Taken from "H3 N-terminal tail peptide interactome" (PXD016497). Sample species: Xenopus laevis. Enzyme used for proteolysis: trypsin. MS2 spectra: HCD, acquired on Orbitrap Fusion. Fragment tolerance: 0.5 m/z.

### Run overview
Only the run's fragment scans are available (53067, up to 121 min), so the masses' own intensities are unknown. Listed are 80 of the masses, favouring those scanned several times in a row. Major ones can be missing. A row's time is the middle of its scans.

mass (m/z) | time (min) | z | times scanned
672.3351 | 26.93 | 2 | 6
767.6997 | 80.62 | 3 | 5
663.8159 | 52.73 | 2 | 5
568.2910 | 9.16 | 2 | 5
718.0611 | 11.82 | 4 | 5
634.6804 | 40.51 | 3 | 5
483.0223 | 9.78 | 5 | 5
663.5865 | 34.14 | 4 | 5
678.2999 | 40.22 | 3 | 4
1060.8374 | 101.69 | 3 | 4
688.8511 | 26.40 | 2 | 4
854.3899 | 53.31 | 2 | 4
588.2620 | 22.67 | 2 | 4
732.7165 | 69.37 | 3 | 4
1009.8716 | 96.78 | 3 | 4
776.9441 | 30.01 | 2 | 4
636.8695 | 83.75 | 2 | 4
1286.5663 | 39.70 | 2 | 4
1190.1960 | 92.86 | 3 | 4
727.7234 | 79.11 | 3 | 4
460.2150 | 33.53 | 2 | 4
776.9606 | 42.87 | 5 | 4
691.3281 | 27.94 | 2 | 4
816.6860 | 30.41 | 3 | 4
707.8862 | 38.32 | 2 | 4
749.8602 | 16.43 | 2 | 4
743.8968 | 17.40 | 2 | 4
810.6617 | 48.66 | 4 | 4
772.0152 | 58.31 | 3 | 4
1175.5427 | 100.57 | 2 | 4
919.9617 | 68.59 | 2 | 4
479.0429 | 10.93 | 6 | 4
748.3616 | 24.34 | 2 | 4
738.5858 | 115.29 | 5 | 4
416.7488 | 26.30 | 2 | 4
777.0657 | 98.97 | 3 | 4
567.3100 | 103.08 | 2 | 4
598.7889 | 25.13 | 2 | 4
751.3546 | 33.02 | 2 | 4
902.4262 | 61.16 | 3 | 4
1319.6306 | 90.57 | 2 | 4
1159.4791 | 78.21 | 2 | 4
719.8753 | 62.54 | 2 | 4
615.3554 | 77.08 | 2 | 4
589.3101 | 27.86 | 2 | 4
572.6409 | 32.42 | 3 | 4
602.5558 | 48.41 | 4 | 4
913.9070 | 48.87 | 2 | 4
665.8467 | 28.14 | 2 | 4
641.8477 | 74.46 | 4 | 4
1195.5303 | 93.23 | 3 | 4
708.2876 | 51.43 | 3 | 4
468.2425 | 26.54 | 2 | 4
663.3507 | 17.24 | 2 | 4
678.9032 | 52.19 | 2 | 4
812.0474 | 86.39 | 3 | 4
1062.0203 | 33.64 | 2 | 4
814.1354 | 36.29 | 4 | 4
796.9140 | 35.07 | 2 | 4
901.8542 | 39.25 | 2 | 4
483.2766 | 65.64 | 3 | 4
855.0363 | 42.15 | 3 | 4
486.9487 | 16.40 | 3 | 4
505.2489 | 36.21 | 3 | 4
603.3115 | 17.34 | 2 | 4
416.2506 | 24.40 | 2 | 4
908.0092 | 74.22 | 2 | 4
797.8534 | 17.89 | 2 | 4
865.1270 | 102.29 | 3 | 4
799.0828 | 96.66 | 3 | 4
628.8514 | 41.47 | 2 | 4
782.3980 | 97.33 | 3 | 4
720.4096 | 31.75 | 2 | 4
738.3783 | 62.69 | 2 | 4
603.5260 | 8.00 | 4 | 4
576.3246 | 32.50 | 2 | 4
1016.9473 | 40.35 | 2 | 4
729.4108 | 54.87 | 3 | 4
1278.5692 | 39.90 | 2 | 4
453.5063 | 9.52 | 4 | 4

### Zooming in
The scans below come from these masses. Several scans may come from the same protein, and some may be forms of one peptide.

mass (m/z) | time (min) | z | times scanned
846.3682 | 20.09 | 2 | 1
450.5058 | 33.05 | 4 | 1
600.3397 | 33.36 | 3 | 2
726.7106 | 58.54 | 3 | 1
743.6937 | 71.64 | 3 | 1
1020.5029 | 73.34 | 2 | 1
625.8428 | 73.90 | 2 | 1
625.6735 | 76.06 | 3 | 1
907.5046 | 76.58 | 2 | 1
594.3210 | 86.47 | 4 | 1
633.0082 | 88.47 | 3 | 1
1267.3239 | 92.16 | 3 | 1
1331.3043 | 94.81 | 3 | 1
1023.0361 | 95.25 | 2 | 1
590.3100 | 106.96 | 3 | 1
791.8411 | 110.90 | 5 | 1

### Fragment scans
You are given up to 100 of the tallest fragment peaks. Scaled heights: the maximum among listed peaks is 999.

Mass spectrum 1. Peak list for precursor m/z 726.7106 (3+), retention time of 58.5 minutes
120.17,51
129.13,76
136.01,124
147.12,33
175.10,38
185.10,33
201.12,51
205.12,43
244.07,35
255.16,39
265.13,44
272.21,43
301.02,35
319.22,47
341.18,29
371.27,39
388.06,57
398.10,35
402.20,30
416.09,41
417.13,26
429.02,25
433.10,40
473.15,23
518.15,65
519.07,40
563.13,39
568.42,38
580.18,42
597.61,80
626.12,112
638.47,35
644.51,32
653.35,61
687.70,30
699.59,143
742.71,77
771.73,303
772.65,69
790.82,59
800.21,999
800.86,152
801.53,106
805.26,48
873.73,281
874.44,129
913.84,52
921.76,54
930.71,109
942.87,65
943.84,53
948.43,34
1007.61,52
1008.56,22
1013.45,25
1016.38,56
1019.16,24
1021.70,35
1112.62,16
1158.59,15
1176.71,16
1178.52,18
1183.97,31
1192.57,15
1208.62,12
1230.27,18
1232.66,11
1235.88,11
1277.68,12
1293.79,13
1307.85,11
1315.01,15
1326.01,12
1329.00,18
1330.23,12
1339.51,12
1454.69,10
Ion assignments:
- y1 +R, 175.10
- y2 +P, 272.21
- y3 +V, 371.27
- y6 +PVA, 638.47
- y12 2+, 597.61
- y13 2+ +G, 626.12
- y14 2+ +F, 699.59
- y16 2+ +GS, 771.73
- y17 2+ +G, 800.21
- y18 2+ +F, 873.73
- y19 2+ +N, 930.71
- y21 2+ +GN, 1016.38
- b2 +FG, 205.12
- b3 +N, 319.22
- b4 +N, 433.10
- b5 +F, 580.18
- y2-NH3, 255.16
- b4-NH3, 416.09
Hits: {"FGNNFGGSFGGTAGIRPVAVPR": "confident, 99%"}
Source protein: Heterogeneous nuclear ribonucleoprotein M isoform X1 (hnrnpm.L, A0A1L8HW32)

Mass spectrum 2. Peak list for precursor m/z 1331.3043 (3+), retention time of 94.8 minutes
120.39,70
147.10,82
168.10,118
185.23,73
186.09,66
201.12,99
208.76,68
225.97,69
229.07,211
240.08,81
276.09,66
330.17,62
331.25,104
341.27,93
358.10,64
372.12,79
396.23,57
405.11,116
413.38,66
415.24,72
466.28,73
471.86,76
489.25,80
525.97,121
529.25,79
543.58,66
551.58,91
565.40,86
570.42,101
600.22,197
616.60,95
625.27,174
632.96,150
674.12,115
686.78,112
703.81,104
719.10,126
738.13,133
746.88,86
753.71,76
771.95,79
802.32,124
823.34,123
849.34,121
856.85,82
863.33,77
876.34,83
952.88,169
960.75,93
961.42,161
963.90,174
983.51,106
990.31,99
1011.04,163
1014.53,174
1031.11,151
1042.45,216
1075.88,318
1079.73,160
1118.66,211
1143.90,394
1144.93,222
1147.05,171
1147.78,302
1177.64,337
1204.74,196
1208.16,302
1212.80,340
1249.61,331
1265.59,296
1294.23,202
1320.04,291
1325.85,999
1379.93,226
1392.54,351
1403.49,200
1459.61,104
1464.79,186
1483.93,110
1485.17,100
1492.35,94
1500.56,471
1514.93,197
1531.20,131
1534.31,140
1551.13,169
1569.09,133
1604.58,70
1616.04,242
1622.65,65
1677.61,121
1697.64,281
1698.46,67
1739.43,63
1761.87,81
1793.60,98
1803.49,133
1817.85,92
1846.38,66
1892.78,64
Ion assignments: no assignments
Hits: not identified

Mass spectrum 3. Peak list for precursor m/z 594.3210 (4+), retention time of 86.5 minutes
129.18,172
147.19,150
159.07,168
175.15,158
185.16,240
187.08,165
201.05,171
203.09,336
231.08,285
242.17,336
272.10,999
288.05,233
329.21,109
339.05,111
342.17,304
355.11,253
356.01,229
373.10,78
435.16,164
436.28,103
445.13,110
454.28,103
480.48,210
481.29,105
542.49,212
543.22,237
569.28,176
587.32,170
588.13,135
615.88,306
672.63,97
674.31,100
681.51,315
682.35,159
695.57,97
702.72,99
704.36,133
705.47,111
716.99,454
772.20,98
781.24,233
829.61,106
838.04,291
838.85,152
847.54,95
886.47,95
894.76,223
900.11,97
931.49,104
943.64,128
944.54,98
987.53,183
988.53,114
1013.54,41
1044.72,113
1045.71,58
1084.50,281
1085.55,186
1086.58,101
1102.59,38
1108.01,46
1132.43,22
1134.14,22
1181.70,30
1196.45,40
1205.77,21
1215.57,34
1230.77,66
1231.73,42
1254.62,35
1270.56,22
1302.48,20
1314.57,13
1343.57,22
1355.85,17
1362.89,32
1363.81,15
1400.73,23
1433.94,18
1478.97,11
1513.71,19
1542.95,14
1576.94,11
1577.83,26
Ion assignments:
- y1 +K, 147.19
- y5, 674.31
- y7 +KE, 931.49
- y8 +I, 1044.72
- y10 +SV, 1230.77
- y10 2+, 615.88
- y11 2+ +M, 681.51
- y12 2+ +A, 716.99
- y13 2+ +Q, 781.24
- y14 2+ +N, 838.04
- y15 2+ +L, 894.76
- y17 2+ +SV, 987.53
- b2 +TE, 231.08
- b3 +G, 288.05
- b6 +LSV, 587.32
- b10, 1013.54
- y1-H2O, 129.18
- b6-H2O, 569.28
- a2, 203.09
- a4, 373.10
- y8 isotope, 1045.71
Hits: {"TEGLSVLNQAMSVIKERIEEK": "confident, 99%"}
Source protein: Eukaryotic translation initiation factor 2 subunit 1 (eif2s1, Q7ZTK4)

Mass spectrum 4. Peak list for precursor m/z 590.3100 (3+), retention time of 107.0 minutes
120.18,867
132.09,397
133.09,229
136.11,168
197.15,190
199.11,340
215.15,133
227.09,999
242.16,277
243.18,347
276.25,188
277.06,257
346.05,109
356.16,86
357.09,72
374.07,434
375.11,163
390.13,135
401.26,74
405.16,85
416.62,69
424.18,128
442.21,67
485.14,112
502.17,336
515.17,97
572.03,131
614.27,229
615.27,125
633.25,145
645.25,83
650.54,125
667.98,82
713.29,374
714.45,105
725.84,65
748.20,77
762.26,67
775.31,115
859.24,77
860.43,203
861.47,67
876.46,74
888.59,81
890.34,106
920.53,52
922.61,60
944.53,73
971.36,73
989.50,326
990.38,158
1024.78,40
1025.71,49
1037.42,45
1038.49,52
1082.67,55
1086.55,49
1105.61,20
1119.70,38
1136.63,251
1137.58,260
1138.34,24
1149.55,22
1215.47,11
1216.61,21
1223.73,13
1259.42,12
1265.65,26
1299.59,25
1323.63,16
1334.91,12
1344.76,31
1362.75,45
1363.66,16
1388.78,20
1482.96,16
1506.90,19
Ion assignments:
- y1 +L, 132.09
- y5, 633.25
- b2 +LT, 215.15
- b5 +GKD, 515.17
- b6 +V, 614.27
- b7 +V, 713.29
- b8 +F, 860.43
- b9 +E, 989.50
- b10 +F, 1136.63
- b12 +PE, 1362.75
- y2-H2O, 242.16
- y2-NH3, 243.18
- y3-NH3, 390.13
- y6-H2O, 762.26
- y8-H2O, 1038.49
- b2-H2O, 197.15
- b11-NH3, 1216.61
- immonium F, 120.18
- b7 isotope, 714.45
- b8 isotope, 861.47
- b9 isotope, 990.38
- b12 isotope, 1363.66
Hits: {"LTGKDVVFEFPEFQL": "confident, 99%"}
Source protein: Small ribosomal subunit protein eS7 (rps7, P02362)

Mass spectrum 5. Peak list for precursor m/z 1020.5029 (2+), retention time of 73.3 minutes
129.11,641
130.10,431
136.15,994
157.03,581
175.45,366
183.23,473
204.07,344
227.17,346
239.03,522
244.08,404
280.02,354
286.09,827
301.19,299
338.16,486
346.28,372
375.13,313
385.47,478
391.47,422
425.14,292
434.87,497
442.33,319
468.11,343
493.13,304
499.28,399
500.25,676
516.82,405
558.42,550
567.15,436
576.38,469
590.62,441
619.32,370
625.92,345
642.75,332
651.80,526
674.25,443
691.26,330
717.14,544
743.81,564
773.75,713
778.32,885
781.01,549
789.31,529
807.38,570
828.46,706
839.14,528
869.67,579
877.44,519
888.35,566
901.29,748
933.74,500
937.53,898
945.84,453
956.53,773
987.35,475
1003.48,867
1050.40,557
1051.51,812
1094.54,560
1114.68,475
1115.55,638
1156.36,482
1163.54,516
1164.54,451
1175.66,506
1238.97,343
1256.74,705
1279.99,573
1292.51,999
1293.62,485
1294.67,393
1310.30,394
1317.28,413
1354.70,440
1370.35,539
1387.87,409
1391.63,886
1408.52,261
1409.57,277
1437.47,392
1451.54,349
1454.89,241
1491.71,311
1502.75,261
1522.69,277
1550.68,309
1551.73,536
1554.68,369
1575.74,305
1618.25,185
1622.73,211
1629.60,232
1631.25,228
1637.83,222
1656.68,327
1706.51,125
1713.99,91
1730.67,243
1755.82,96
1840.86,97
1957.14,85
Ion assignments:
- y5, 576.38
- y6 +D, 691.26
- y9 +LMD, 1050.40
- y10 +L, 1163.54
- y11 +E, 1292.51
- y12 +V, 1391.63
- y13 +Y, 1554.68
- y14 2+ +T, 828.46
- b2 +VG, 157.03
- b3 +E, 286.09
- b8, 877.44
- y14-H2O, 1637.83
- a2, 129.11
- a15, 1622.73
- immonium Y, 136.15
- y10 isotope, 1164.54
- y11 isotope, 1293.62
Hits: {"VGEVTYVELLMDDEGKSR": "confident, 99%"}
Source protein: Heterogeneous nuclear ribonucleoprotein M isoform X1 (hnrnpm.L, A0A1L8HW32)

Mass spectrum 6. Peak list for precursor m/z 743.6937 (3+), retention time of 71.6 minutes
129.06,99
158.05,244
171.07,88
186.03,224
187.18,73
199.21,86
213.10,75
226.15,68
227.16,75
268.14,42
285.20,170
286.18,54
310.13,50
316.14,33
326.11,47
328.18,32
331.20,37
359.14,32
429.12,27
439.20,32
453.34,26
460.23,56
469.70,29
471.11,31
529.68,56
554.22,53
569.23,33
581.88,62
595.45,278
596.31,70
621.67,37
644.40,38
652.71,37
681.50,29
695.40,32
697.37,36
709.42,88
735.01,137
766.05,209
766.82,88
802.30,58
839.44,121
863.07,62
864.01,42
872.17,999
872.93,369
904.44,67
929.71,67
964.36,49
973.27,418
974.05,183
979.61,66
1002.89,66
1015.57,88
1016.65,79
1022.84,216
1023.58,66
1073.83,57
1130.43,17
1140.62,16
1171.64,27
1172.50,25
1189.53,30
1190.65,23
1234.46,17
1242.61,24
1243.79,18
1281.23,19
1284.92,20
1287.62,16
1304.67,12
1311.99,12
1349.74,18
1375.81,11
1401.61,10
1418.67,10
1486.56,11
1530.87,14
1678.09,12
Ion assignments:
- y2 +RR, 331.20
- y3 +E, 460.23
- y7, 904.44
- y10 +GLD, 1189.53
- y10 2+, 595.45
- y11 +D, 1304.67
- y11 2+, 652.71
- y12 2+ +L, 709.42
- y13 +I, 1530.87
- y13 2+, 766.05
- y15 2+ +PD, 872.17
- y16 2+ +D, 929.71
- y17 2+ +S, 973.27
- y18 2+ +V, 1022.84
- b2 +NA, 186.03
- b3 +V, 285.20
- y10-H2O, 1171.64
- y15-H2O 2+, 863.07
- b3-NH3, 268.14
- a2 or y1-NH3, 158.05
- y10 isotope, 1190.65
Hits: {"NAVSDPDILDGLDLSEDERR": "confident, 99%"}
Source protein: Eukaryotic translation initiation factor 2 subunit 1 (eif2s1, Q7ZTK4)

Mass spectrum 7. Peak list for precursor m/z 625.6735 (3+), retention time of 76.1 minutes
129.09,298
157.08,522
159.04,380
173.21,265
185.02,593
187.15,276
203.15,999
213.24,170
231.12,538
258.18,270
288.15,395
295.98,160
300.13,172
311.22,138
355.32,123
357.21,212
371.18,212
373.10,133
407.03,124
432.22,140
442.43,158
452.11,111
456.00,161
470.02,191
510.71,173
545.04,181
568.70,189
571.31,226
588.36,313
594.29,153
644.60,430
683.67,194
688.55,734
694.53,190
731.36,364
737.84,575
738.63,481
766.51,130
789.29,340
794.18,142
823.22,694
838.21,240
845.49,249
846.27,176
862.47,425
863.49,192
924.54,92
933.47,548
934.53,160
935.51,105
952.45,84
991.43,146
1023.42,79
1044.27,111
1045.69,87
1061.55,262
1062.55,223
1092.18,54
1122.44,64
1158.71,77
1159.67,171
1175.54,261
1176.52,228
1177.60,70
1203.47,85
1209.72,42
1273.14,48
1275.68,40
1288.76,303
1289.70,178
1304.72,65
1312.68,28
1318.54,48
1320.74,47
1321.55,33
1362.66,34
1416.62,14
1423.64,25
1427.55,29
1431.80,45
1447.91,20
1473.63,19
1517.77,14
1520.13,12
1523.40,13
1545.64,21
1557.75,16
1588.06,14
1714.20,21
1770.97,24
Relative to scan 3, this peptide measures about 499.26 Da lighter. Recurring here: scan 3's b2 and b3. Shifted by that mass, divided by the ion's charge: that scan's y7 to 432.22 (y3 here), y10 to 731.36 (y6 here), y14 2+ to 588.36 (y10 2+ here), y17 2+ to 737.84 (y13 2+ here).
Ion assignments:
- y3 +KER, 432.22
- y6 +SVI, 731.36
- y7 +M, 862.47
- y8 +A, 933.47
- y9 +Q, 1061.55
- y10 +N, 1175.54
- y10 2+, 588.36
- y11 +L, 1288.76
- y12 2+ +V, 694.53
- y13 2+ +S, 737.84
- y15 2+ +GL, 823.22
- b2 +TE, 231.12
- b3 +G, 288.15
- y1-H2O, 157.08
- y7-NH3, 845.49
- b13-H2O, 1312.68
- a2, 203.15
- y11 2+ or y5, 644.60
- y7 isotope, 863.49
- y8 isotope, 934.53
- y9 isotope, 1062.55
- y10 isotope, 1176.52
- y11 isotope, 1289.70
Hits: {"TEGLSVLNQAMSVIKER": "confident, 99%"}
Source protein: Eukaryotic translation initiation factor 2 subunit 1 (eif2s1, Q7ZTK4)

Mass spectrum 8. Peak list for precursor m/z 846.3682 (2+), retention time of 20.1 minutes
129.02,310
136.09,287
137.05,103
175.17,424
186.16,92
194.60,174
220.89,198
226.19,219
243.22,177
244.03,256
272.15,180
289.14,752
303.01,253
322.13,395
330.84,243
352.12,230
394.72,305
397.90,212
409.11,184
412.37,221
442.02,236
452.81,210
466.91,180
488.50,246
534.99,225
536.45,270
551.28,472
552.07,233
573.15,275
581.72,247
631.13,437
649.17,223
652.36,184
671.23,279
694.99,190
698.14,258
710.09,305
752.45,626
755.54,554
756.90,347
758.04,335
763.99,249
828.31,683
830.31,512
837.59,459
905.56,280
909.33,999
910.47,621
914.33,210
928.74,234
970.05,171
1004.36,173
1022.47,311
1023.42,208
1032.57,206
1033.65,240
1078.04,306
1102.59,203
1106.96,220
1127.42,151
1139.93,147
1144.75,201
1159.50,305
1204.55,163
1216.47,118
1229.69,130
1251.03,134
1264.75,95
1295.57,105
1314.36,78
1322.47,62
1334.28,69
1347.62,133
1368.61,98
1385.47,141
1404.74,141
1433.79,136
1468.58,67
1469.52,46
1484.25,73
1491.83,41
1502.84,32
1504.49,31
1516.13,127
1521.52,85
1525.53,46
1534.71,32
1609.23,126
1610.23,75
Ion assignments: no assignments
Hits: not identified

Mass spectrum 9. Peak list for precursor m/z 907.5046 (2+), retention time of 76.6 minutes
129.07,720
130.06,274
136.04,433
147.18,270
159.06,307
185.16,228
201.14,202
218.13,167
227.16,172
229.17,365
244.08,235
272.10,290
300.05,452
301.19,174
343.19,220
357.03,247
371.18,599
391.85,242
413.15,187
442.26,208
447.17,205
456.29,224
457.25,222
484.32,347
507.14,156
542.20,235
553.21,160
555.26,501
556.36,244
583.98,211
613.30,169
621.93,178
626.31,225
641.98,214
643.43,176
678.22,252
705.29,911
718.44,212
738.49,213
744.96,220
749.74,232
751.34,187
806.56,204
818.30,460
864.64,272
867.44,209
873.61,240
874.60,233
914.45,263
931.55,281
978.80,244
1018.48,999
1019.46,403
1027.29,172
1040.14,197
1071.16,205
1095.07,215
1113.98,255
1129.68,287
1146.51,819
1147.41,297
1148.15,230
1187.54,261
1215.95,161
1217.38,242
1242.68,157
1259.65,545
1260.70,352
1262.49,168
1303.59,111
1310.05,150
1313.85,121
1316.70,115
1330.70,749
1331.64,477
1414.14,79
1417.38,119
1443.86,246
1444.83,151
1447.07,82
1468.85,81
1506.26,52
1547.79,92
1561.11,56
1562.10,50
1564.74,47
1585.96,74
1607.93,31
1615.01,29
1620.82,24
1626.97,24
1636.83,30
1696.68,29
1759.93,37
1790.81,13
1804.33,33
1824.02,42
Ion assignments:
- y1 +K, 147.18
- y2 +A, 218.13
- y7, 705.29
- y8 +I, 818.30
- y9 +L, 931.55
- y10 +S, 1018.48
- y11 +Q, 1146.51
- y12 +L, 1259.65
- y13 +A, 1330.70
- y14 +I, 1443.86
- y16 +AA, 1585.96
- b2 +VE, 229.17
- b3 +A, 300.05
- b4 +A, 371.18
- b5 +I, 484.32
- b6 +A, 555.26
- y1-H2O, 129.07
- y9-NH3, 914.45
- y12-NH3, 1242.68
- y17-H2O, 1696.68
- a4, 343.19
- a5, 456.29
- a2 or y2-NH3, 201.14
- a3 or y3-NH3, 272.10
- b6 isotope, 556.36
- y10 isotope, 1019.46
- y11 isotope, 1147.41
- y12 isotope, 1260.70
- y13 isotope, 1331.64
- y14 isotope, 1444.83
Hits: {"VEAAIALQSLISNQSAAK": "confident, 99%"}
Source protein: Importin-8-like (ipo8.L, A0A8J0UPV6)

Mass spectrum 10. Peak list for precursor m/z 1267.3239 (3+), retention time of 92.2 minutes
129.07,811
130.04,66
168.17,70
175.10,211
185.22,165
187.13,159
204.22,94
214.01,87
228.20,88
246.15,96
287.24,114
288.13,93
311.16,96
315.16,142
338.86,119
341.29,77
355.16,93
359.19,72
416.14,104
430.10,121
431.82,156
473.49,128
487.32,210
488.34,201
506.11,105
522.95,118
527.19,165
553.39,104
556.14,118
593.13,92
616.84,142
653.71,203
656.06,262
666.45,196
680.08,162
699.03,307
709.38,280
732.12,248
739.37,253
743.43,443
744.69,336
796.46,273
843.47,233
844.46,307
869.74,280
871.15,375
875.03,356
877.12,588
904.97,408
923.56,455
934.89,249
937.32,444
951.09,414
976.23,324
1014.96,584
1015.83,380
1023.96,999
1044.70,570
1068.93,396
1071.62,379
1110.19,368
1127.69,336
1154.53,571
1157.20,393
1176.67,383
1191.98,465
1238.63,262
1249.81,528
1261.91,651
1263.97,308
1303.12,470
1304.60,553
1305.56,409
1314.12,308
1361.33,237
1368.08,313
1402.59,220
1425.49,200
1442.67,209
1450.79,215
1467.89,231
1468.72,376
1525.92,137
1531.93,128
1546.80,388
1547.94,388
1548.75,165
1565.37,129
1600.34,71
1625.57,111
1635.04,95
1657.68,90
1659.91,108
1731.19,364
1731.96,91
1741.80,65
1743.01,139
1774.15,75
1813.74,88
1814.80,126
Ion assignments:
- y1 +R, 175.10
- y3 +QL, 416.14
- y4 +A, 487.32
- y7 +DLK, 843.47
- y9 +NS, 1044.70
- y9 2+, 522.95
- y11 +EM, 1304.60
- y12 2+ +L, 709.38
- y13 +E, 1546.80
- y14 +L, 1659.91
- y24 2+, 1361.33
- b3 +IVK, 341.29
- b5 +PN[+0.9840], 553.39
- b7 +GE, 739.37
- b16, 1741.80
- b19 2+ +SQA, 1014.96
- b21 2+ +LL, 1127.69
- b22 2+ +E, 1191.98
- b30 2+, 1657.68
- b33 2+ +AQL, 1813.74
- a2, 185.22
- y11 isotope, 1305.56
- y13 isotope, 1547.94
Hits: {"IVKPN[+0.9840]GEKPDEFESGISQALLELEMNSDLKAQLR": "fairly confident, 85%"}
Source protein: Small ribosomal subunit protein eS7 (rps7, P02362)

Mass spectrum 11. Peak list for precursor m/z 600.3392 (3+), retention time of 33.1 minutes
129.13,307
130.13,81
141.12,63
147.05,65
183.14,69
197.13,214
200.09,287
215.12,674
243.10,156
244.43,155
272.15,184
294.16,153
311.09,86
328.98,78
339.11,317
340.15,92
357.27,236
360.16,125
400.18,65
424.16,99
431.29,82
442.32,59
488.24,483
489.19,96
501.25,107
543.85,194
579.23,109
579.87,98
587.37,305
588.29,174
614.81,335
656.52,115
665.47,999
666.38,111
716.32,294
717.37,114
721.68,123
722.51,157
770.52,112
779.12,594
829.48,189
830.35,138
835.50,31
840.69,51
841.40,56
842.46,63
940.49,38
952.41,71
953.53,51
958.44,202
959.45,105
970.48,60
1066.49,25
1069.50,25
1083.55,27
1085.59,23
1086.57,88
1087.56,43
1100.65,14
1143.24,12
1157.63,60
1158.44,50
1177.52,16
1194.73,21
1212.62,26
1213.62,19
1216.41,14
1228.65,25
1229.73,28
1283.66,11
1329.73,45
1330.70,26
Ion assignments:
- y1 +K, 147.05
- y3 +GR, 360.16
- y4 +A, 431.29
- y5 +G, 488.24
- y6 +V, 587.37
- y6 2+, 294.16
- y7 +E, 716.32
- y8 +I, 829.48
- y9 +E, 958.44
- y10 +K, 1086.57
- y10 2+, 543.85
- y11 +A, 1157.63
- y11 2+, 579.23
- y12 +A, 1228.65
- y12 2+, 614.81
- y13 +T, 1329.73
- y13 2+, 665.47
- y14 2+ +I, 721.68
- y15 2+ +N, 779.12
- y16 2+ +L, 835.50
- b2 +EL, 243.10
- b8, 841.40
- b9 +E, 970.48
- b10 +I, 1083.55
- b11 +E, 1212.62
- y1-H2O, 129.13
- y9-H2O, 940.49
- b3-H2O, 339.11
- b9-H2O, 952.41
- b10-NH3, 1066.49
- a2, 215.12
- a4, 442.32
- b12 2+ or y13-H2O 2+, 656.52
- y5 isotope, 489.19
- y7 isotope, 717.37
- b9-H2O isotope, 953.53
- y9 isotope, 959.45
- y10 isotope, 1087.56
- y11 isotope, 1158.44
- b11 isotope, 1213.62
- y13 isotope, 1330.70
Hits: {"ELNITAAKEIEVGAGRK": "confident, 99%"}
Source protein: Small ribosomal subunit protein eS7 (rps7, P02362)

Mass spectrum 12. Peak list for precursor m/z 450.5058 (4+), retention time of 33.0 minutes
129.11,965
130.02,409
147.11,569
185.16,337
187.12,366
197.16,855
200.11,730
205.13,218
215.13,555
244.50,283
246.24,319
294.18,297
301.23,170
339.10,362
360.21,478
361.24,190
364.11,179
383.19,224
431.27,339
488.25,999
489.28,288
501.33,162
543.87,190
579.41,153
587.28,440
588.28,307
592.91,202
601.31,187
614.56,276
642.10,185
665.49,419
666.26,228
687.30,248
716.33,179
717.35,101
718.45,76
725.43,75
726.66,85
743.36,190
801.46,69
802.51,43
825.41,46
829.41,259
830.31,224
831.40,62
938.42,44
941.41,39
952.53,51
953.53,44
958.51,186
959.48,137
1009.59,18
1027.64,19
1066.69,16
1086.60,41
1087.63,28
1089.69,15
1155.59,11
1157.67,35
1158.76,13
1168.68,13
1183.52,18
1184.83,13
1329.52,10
Same neutral mass as scan 11, at another charge and at about the same time. Recurring here: that scan's y7, y8, y9, y10, y10 2+, y11, y11 2+ and y13 2+.
Ion assignments:
- y1 +K, 147.11
- y3 +GR, 360.21
- y4 +A, 431.27
- y5 +G, 488.25
- y6 +V, 587.28
- y6 2+, 294.18
- y7 +E, 716.33
- y8 +I, 829.41
- y9 +E, 958.51
- y10 +K, 1086.60
- y10 2+, 543.87
- y11 +A, 1157.67
- y11 2+, 579.41
- y13 2+ +TA, 665.49
- y1-H2O, 129.11
- y9-NH3, 941.41
- b3-H2O, 339.10
- b9-H2O, 952.53
- a2, 215.13
- y5 isotope, 489.28
- y7 isotope, 717.35
- y9 isotope, 959.48
- y10 isotope, 1087.63
- y11 isotope, 1158.76
Hits: {"ELNITAAKEIEVGAGRK": "confident, 99%"}
Source protein: Small ribosomal subunit protein eS7 (rps7, P02362)

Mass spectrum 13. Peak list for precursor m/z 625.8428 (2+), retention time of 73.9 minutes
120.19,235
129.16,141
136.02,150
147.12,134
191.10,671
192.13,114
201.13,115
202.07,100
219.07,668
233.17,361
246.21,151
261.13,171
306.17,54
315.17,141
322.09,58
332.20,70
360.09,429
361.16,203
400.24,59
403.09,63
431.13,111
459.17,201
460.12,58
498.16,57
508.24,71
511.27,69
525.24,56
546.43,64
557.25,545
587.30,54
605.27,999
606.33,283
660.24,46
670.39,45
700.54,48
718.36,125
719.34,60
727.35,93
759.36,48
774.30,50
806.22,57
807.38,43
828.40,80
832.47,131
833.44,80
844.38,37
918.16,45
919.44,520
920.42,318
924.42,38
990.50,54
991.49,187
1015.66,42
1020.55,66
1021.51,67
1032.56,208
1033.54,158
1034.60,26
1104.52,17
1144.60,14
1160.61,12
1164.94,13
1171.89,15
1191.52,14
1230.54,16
Ion assignments:
- y1 +K, 147.12
- y2 +V, 246.21
- y3 +D, 361.16
- y4 +F, 508.24
- y5 +P, 605.27
- y6 +I, 718.36
- y6 2+, 360.09
- y7 +N, 832.47
- y8 +S, 919.44
- y9 +I, 1032.56
- b2 +AF, 219.07
- b3 +I, 332.20
- b10, 1104.52
- y1-H2O, 129.16
- y5-H2O, 587.30
- y9-NH3, 1015.66
- b2-H2O, 201.13
- b3-NH3, 315.17
- a2, 191.10
- immonium F, 120.19
- y5 isotope, 606.33
- y6 isotope, 719.34
- y7 isotope, 833.44
- y8 isotope, 920.42
- y9 isotope, 1033.54
Hits: {"AFISNIPFDVK": "confident, 99%"}
Source protein: Heterogeneous nuclear ribonucleoprotein M isoform X1 (hnrnpm.L, A0A1L8HW32)

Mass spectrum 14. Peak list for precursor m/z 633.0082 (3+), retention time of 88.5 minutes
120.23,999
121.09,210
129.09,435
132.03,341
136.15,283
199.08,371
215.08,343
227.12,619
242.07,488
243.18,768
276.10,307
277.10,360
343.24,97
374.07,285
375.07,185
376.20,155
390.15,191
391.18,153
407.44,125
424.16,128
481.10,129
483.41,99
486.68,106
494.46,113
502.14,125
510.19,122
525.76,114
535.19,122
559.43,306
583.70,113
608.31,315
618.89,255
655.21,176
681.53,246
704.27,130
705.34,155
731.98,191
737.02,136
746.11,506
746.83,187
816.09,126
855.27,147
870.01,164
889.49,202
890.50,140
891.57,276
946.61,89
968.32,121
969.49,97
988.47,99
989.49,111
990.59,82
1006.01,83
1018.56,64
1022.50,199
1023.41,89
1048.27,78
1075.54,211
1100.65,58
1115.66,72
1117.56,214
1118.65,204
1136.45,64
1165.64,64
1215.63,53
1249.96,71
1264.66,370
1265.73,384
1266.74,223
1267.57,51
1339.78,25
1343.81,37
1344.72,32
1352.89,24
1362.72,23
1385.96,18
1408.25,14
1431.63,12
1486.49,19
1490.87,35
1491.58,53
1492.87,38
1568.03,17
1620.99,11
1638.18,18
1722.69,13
Relative to scan 4, this peptide measures about 128.09 Da heavier. Shared peaks include scan 4's y1. Shifted by that mass: that scan's b2 to 343.24 (b3 here), b8 to 988.47 (b9 here), b9 to 1117.56 (b10 here), b10 to 1264.66 (b11 here), b12 to 1490.87 (b13 here).
Ion assignments:
- y1 +L, 132.03
- b3 +KLT, 343.24
- b9, 988.47
- b10 +E, 1117.56
- b10 2+, 559.43
- b11 +F, 1264.66
- b12 2+ +P, 681.53
- b13 +E, 1490.87
- b13 2+, 746.11
- y2-NH3, 243.18
- y3-NH3, 390.15
- b5-H2O, 510.19
- b10-NH3, 1100.65
- b12-H2O, 1343.81
- b13-H2O 2+, 737.02
- b2 or y2-H2O, 242.07
- immonium F, 120.23
- b12-H2O isotope, 1344.72
Hits: {"KLTGKDVVFEFPEFQL": "confident, 98%"}
Source protein: Small ribosomal subunit protein eS7 (rps7, P02362)

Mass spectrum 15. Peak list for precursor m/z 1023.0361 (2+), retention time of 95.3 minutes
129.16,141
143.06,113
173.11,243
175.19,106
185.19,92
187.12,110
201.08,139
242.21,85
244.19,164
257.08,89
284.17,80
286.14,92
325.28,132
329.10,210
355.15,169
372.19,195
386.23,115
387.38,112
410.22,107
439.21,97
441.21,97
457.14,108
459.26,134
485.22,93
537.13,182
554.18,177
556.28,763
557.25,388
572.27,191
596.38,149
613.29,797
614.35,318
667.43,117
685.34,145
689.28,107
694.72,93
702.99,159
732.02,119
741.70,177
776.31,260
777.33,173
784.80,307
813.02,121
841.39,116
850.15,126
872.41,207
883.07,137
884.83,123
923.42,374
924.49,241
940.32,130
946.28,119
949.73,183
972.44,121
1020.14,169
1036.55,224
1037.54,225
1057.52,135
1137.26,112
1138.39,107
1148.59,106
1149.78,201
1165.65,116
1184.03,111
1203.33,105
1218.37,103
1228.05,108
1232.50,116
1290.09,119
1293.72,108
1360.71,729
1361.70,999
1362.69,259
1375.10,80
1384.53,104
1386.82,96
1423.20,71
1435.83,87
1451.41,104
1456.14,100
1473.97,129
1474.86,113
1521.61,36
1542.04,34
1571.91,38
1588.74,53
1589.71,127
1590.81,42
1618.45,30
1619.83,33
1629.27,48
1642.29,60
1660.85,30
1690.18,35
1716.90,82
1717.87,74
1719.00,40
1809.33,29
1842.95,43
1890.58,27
Ion assignments:
- y5, 459.26
- y6 +P, 556.28
- y7 +G, 613.29
- y8 +Y, 776.31
- y9 +F, 923.42
- y10 +L, 1036.55
- y13 +PNL, 1360.71
- y15 +DL, 1588.74
- y17 +GA, 1716.90
- b2 +SL, 201.08
- b3 +Q, 329.10
- b4 +G, 386.23
- b5 +A, 457.14
- b6 +D, 572.27
- b7 +L, 685.34
- y1-H2O, 129.16
- y2-NH3, 187.12
- y5-H2O, 441.21
- y7-NH3, 596.38
- y15-NH3, 1571.91
- b5-H2O, 439.21
- b6-H2O, 554.18
- a2, 173.11
- y7 isotope, 614.35
- y9 isotope, 924.49
- y17 isotope, 1717.87
Hits: {"SLQGADLPNLLFYGPPGTGK": "confident, 99%"}
Source protein: Replication factor C subunit 4 (rfc4.L, Q76LD2)

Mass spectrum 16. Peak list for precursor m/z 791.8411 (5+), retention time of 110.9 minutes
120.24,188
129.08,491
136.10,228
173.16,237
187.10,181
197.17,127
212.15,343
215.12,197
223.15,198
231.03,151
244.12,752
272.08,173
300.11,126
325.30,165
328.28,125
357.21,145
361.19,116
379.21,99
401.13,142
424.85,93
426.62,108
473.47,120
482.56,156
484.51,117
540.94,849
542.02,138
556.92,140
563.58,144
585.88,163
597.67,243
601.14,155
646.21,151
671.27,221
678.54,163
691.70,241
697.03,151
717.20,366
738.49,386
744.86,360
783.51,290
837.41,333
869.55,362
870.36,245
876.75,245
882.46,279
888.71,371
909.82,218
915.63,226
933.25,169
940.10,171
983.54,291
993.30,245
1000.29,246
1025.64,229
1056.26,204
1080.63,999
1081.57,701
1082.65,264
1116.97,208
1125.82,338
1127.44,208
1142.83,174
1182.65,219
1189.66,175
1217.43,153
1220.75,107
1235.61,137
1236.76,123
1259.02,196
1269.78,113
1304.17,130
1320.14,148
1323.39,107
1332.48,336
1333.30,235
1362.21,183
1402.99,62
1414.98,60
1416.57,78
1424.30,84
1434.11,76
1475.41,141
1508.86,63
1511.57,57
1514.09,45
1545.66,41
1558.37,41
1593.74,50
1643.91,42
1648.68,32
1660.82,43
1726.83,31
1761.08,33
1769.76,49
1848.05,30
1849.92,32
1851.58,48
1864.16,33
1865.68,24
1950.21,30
Ion assignments:
- y2 +PK, 244.12
- y3 +L, 357.21
- y8, 869.55
- y9 +N, 983.54
- y10 +P, 1080.63
- y10 2+, 540.94
- b3 +HIQ, 379.21
- b11 2+, 646.21
- b13 2+ +LA, 738.49
- b16 +KLF, 1864.16
- b18 2+ +EG, 1025.64
- b19 3+ +V, 717.20
- b20 2+ +T, 1125.82
- b24 2+, 1304.17
- b25 3+ +G, 888.71
- y1-H2O, 129.08
- b3-H2O, 361.19
- b25-H2O 2+, 1323.39
- a2, 223.15
- b25 2+ or y26 2+, 1332.48
- y8 isotope, 870.36
- y10 isotope, 1081.57
Hits: {"HIQLAVRNDDELAKLFEGVTIADGGVLPNIQSALLPK": "confident, 98%"}
Source protein: Histone H2A (h2ac1.S, Q6DKE3)

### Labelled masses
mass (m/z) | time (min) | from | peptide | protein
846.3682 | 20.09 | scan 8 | not assigned | -
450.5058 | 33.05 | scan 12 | ELNITAAKEIEVGAGRK | rps7
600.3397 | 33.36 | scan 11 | ELNITAAKEIEVGAGRK | rps7
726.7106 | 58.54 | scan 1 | FGNNFGGSFGGTAGIRPVAVPR | hnrnpm.L
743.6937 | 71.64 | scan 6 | NAVSDPDILDGLDLSEDERR | eif2s1
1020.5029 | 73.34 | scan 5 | VGEVTYVELLMDDEGKSR | hnrnpm.L
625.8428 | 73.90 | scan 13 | AFISNIPFDVK | hnrnpm.L
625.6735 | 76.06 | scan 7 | TEGLSVLNQAMSVIKER | eif2s1
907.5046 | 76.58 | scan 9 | VEAAIALQSLISNQSAAK | ipo8.L
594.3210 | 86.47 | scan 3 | TEGLSVLNQAMSVIKERIEEK | eif2s1
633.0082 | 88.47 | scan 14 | KLTGKDVVFEFPEFQL | rps7
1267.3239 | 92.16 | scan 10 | IVKPN[+0.9840]GEKPDEFESGISQALLELEMNSDLKAQLR | rps7
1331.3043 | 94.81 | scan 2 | not assigned | -
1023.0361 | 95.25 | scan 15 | SLQGADLPNLLFYGPPGTGK | rfc4.L
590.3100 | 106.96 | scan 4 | LTGKDVVFEFPEFQL | rps7
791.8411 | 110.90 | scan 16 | HIQLAVRNDDELAKLFEGVTIADGGVLPNIQSALLPK | h2ac1.S

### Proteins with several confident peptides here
- Scans 1, 5 and 13: 3 peptides of Heterogeneous nuclear ribonucleoprotein M isoform X1 (hnrnpm.L, A0A1L8HW32). These scans cover residues 73-83, 95-112 and 641-662 of its 742 residues.
- Scans 3, 6 and 7: 3 peptides of Eukaryotic translation initiation factor 2 subunit 1 (eif2s1, Q7ZTK4). These scans cover residues 155-174 and 245-265 of its 315 residues.
- Scans 4, 10, 11, 12 and 14: 4 peptides of Small ribosomal subunit protein eS7 (rps7, P02362). These scans cover residues 8-58 and 179-194 of its 194 residues.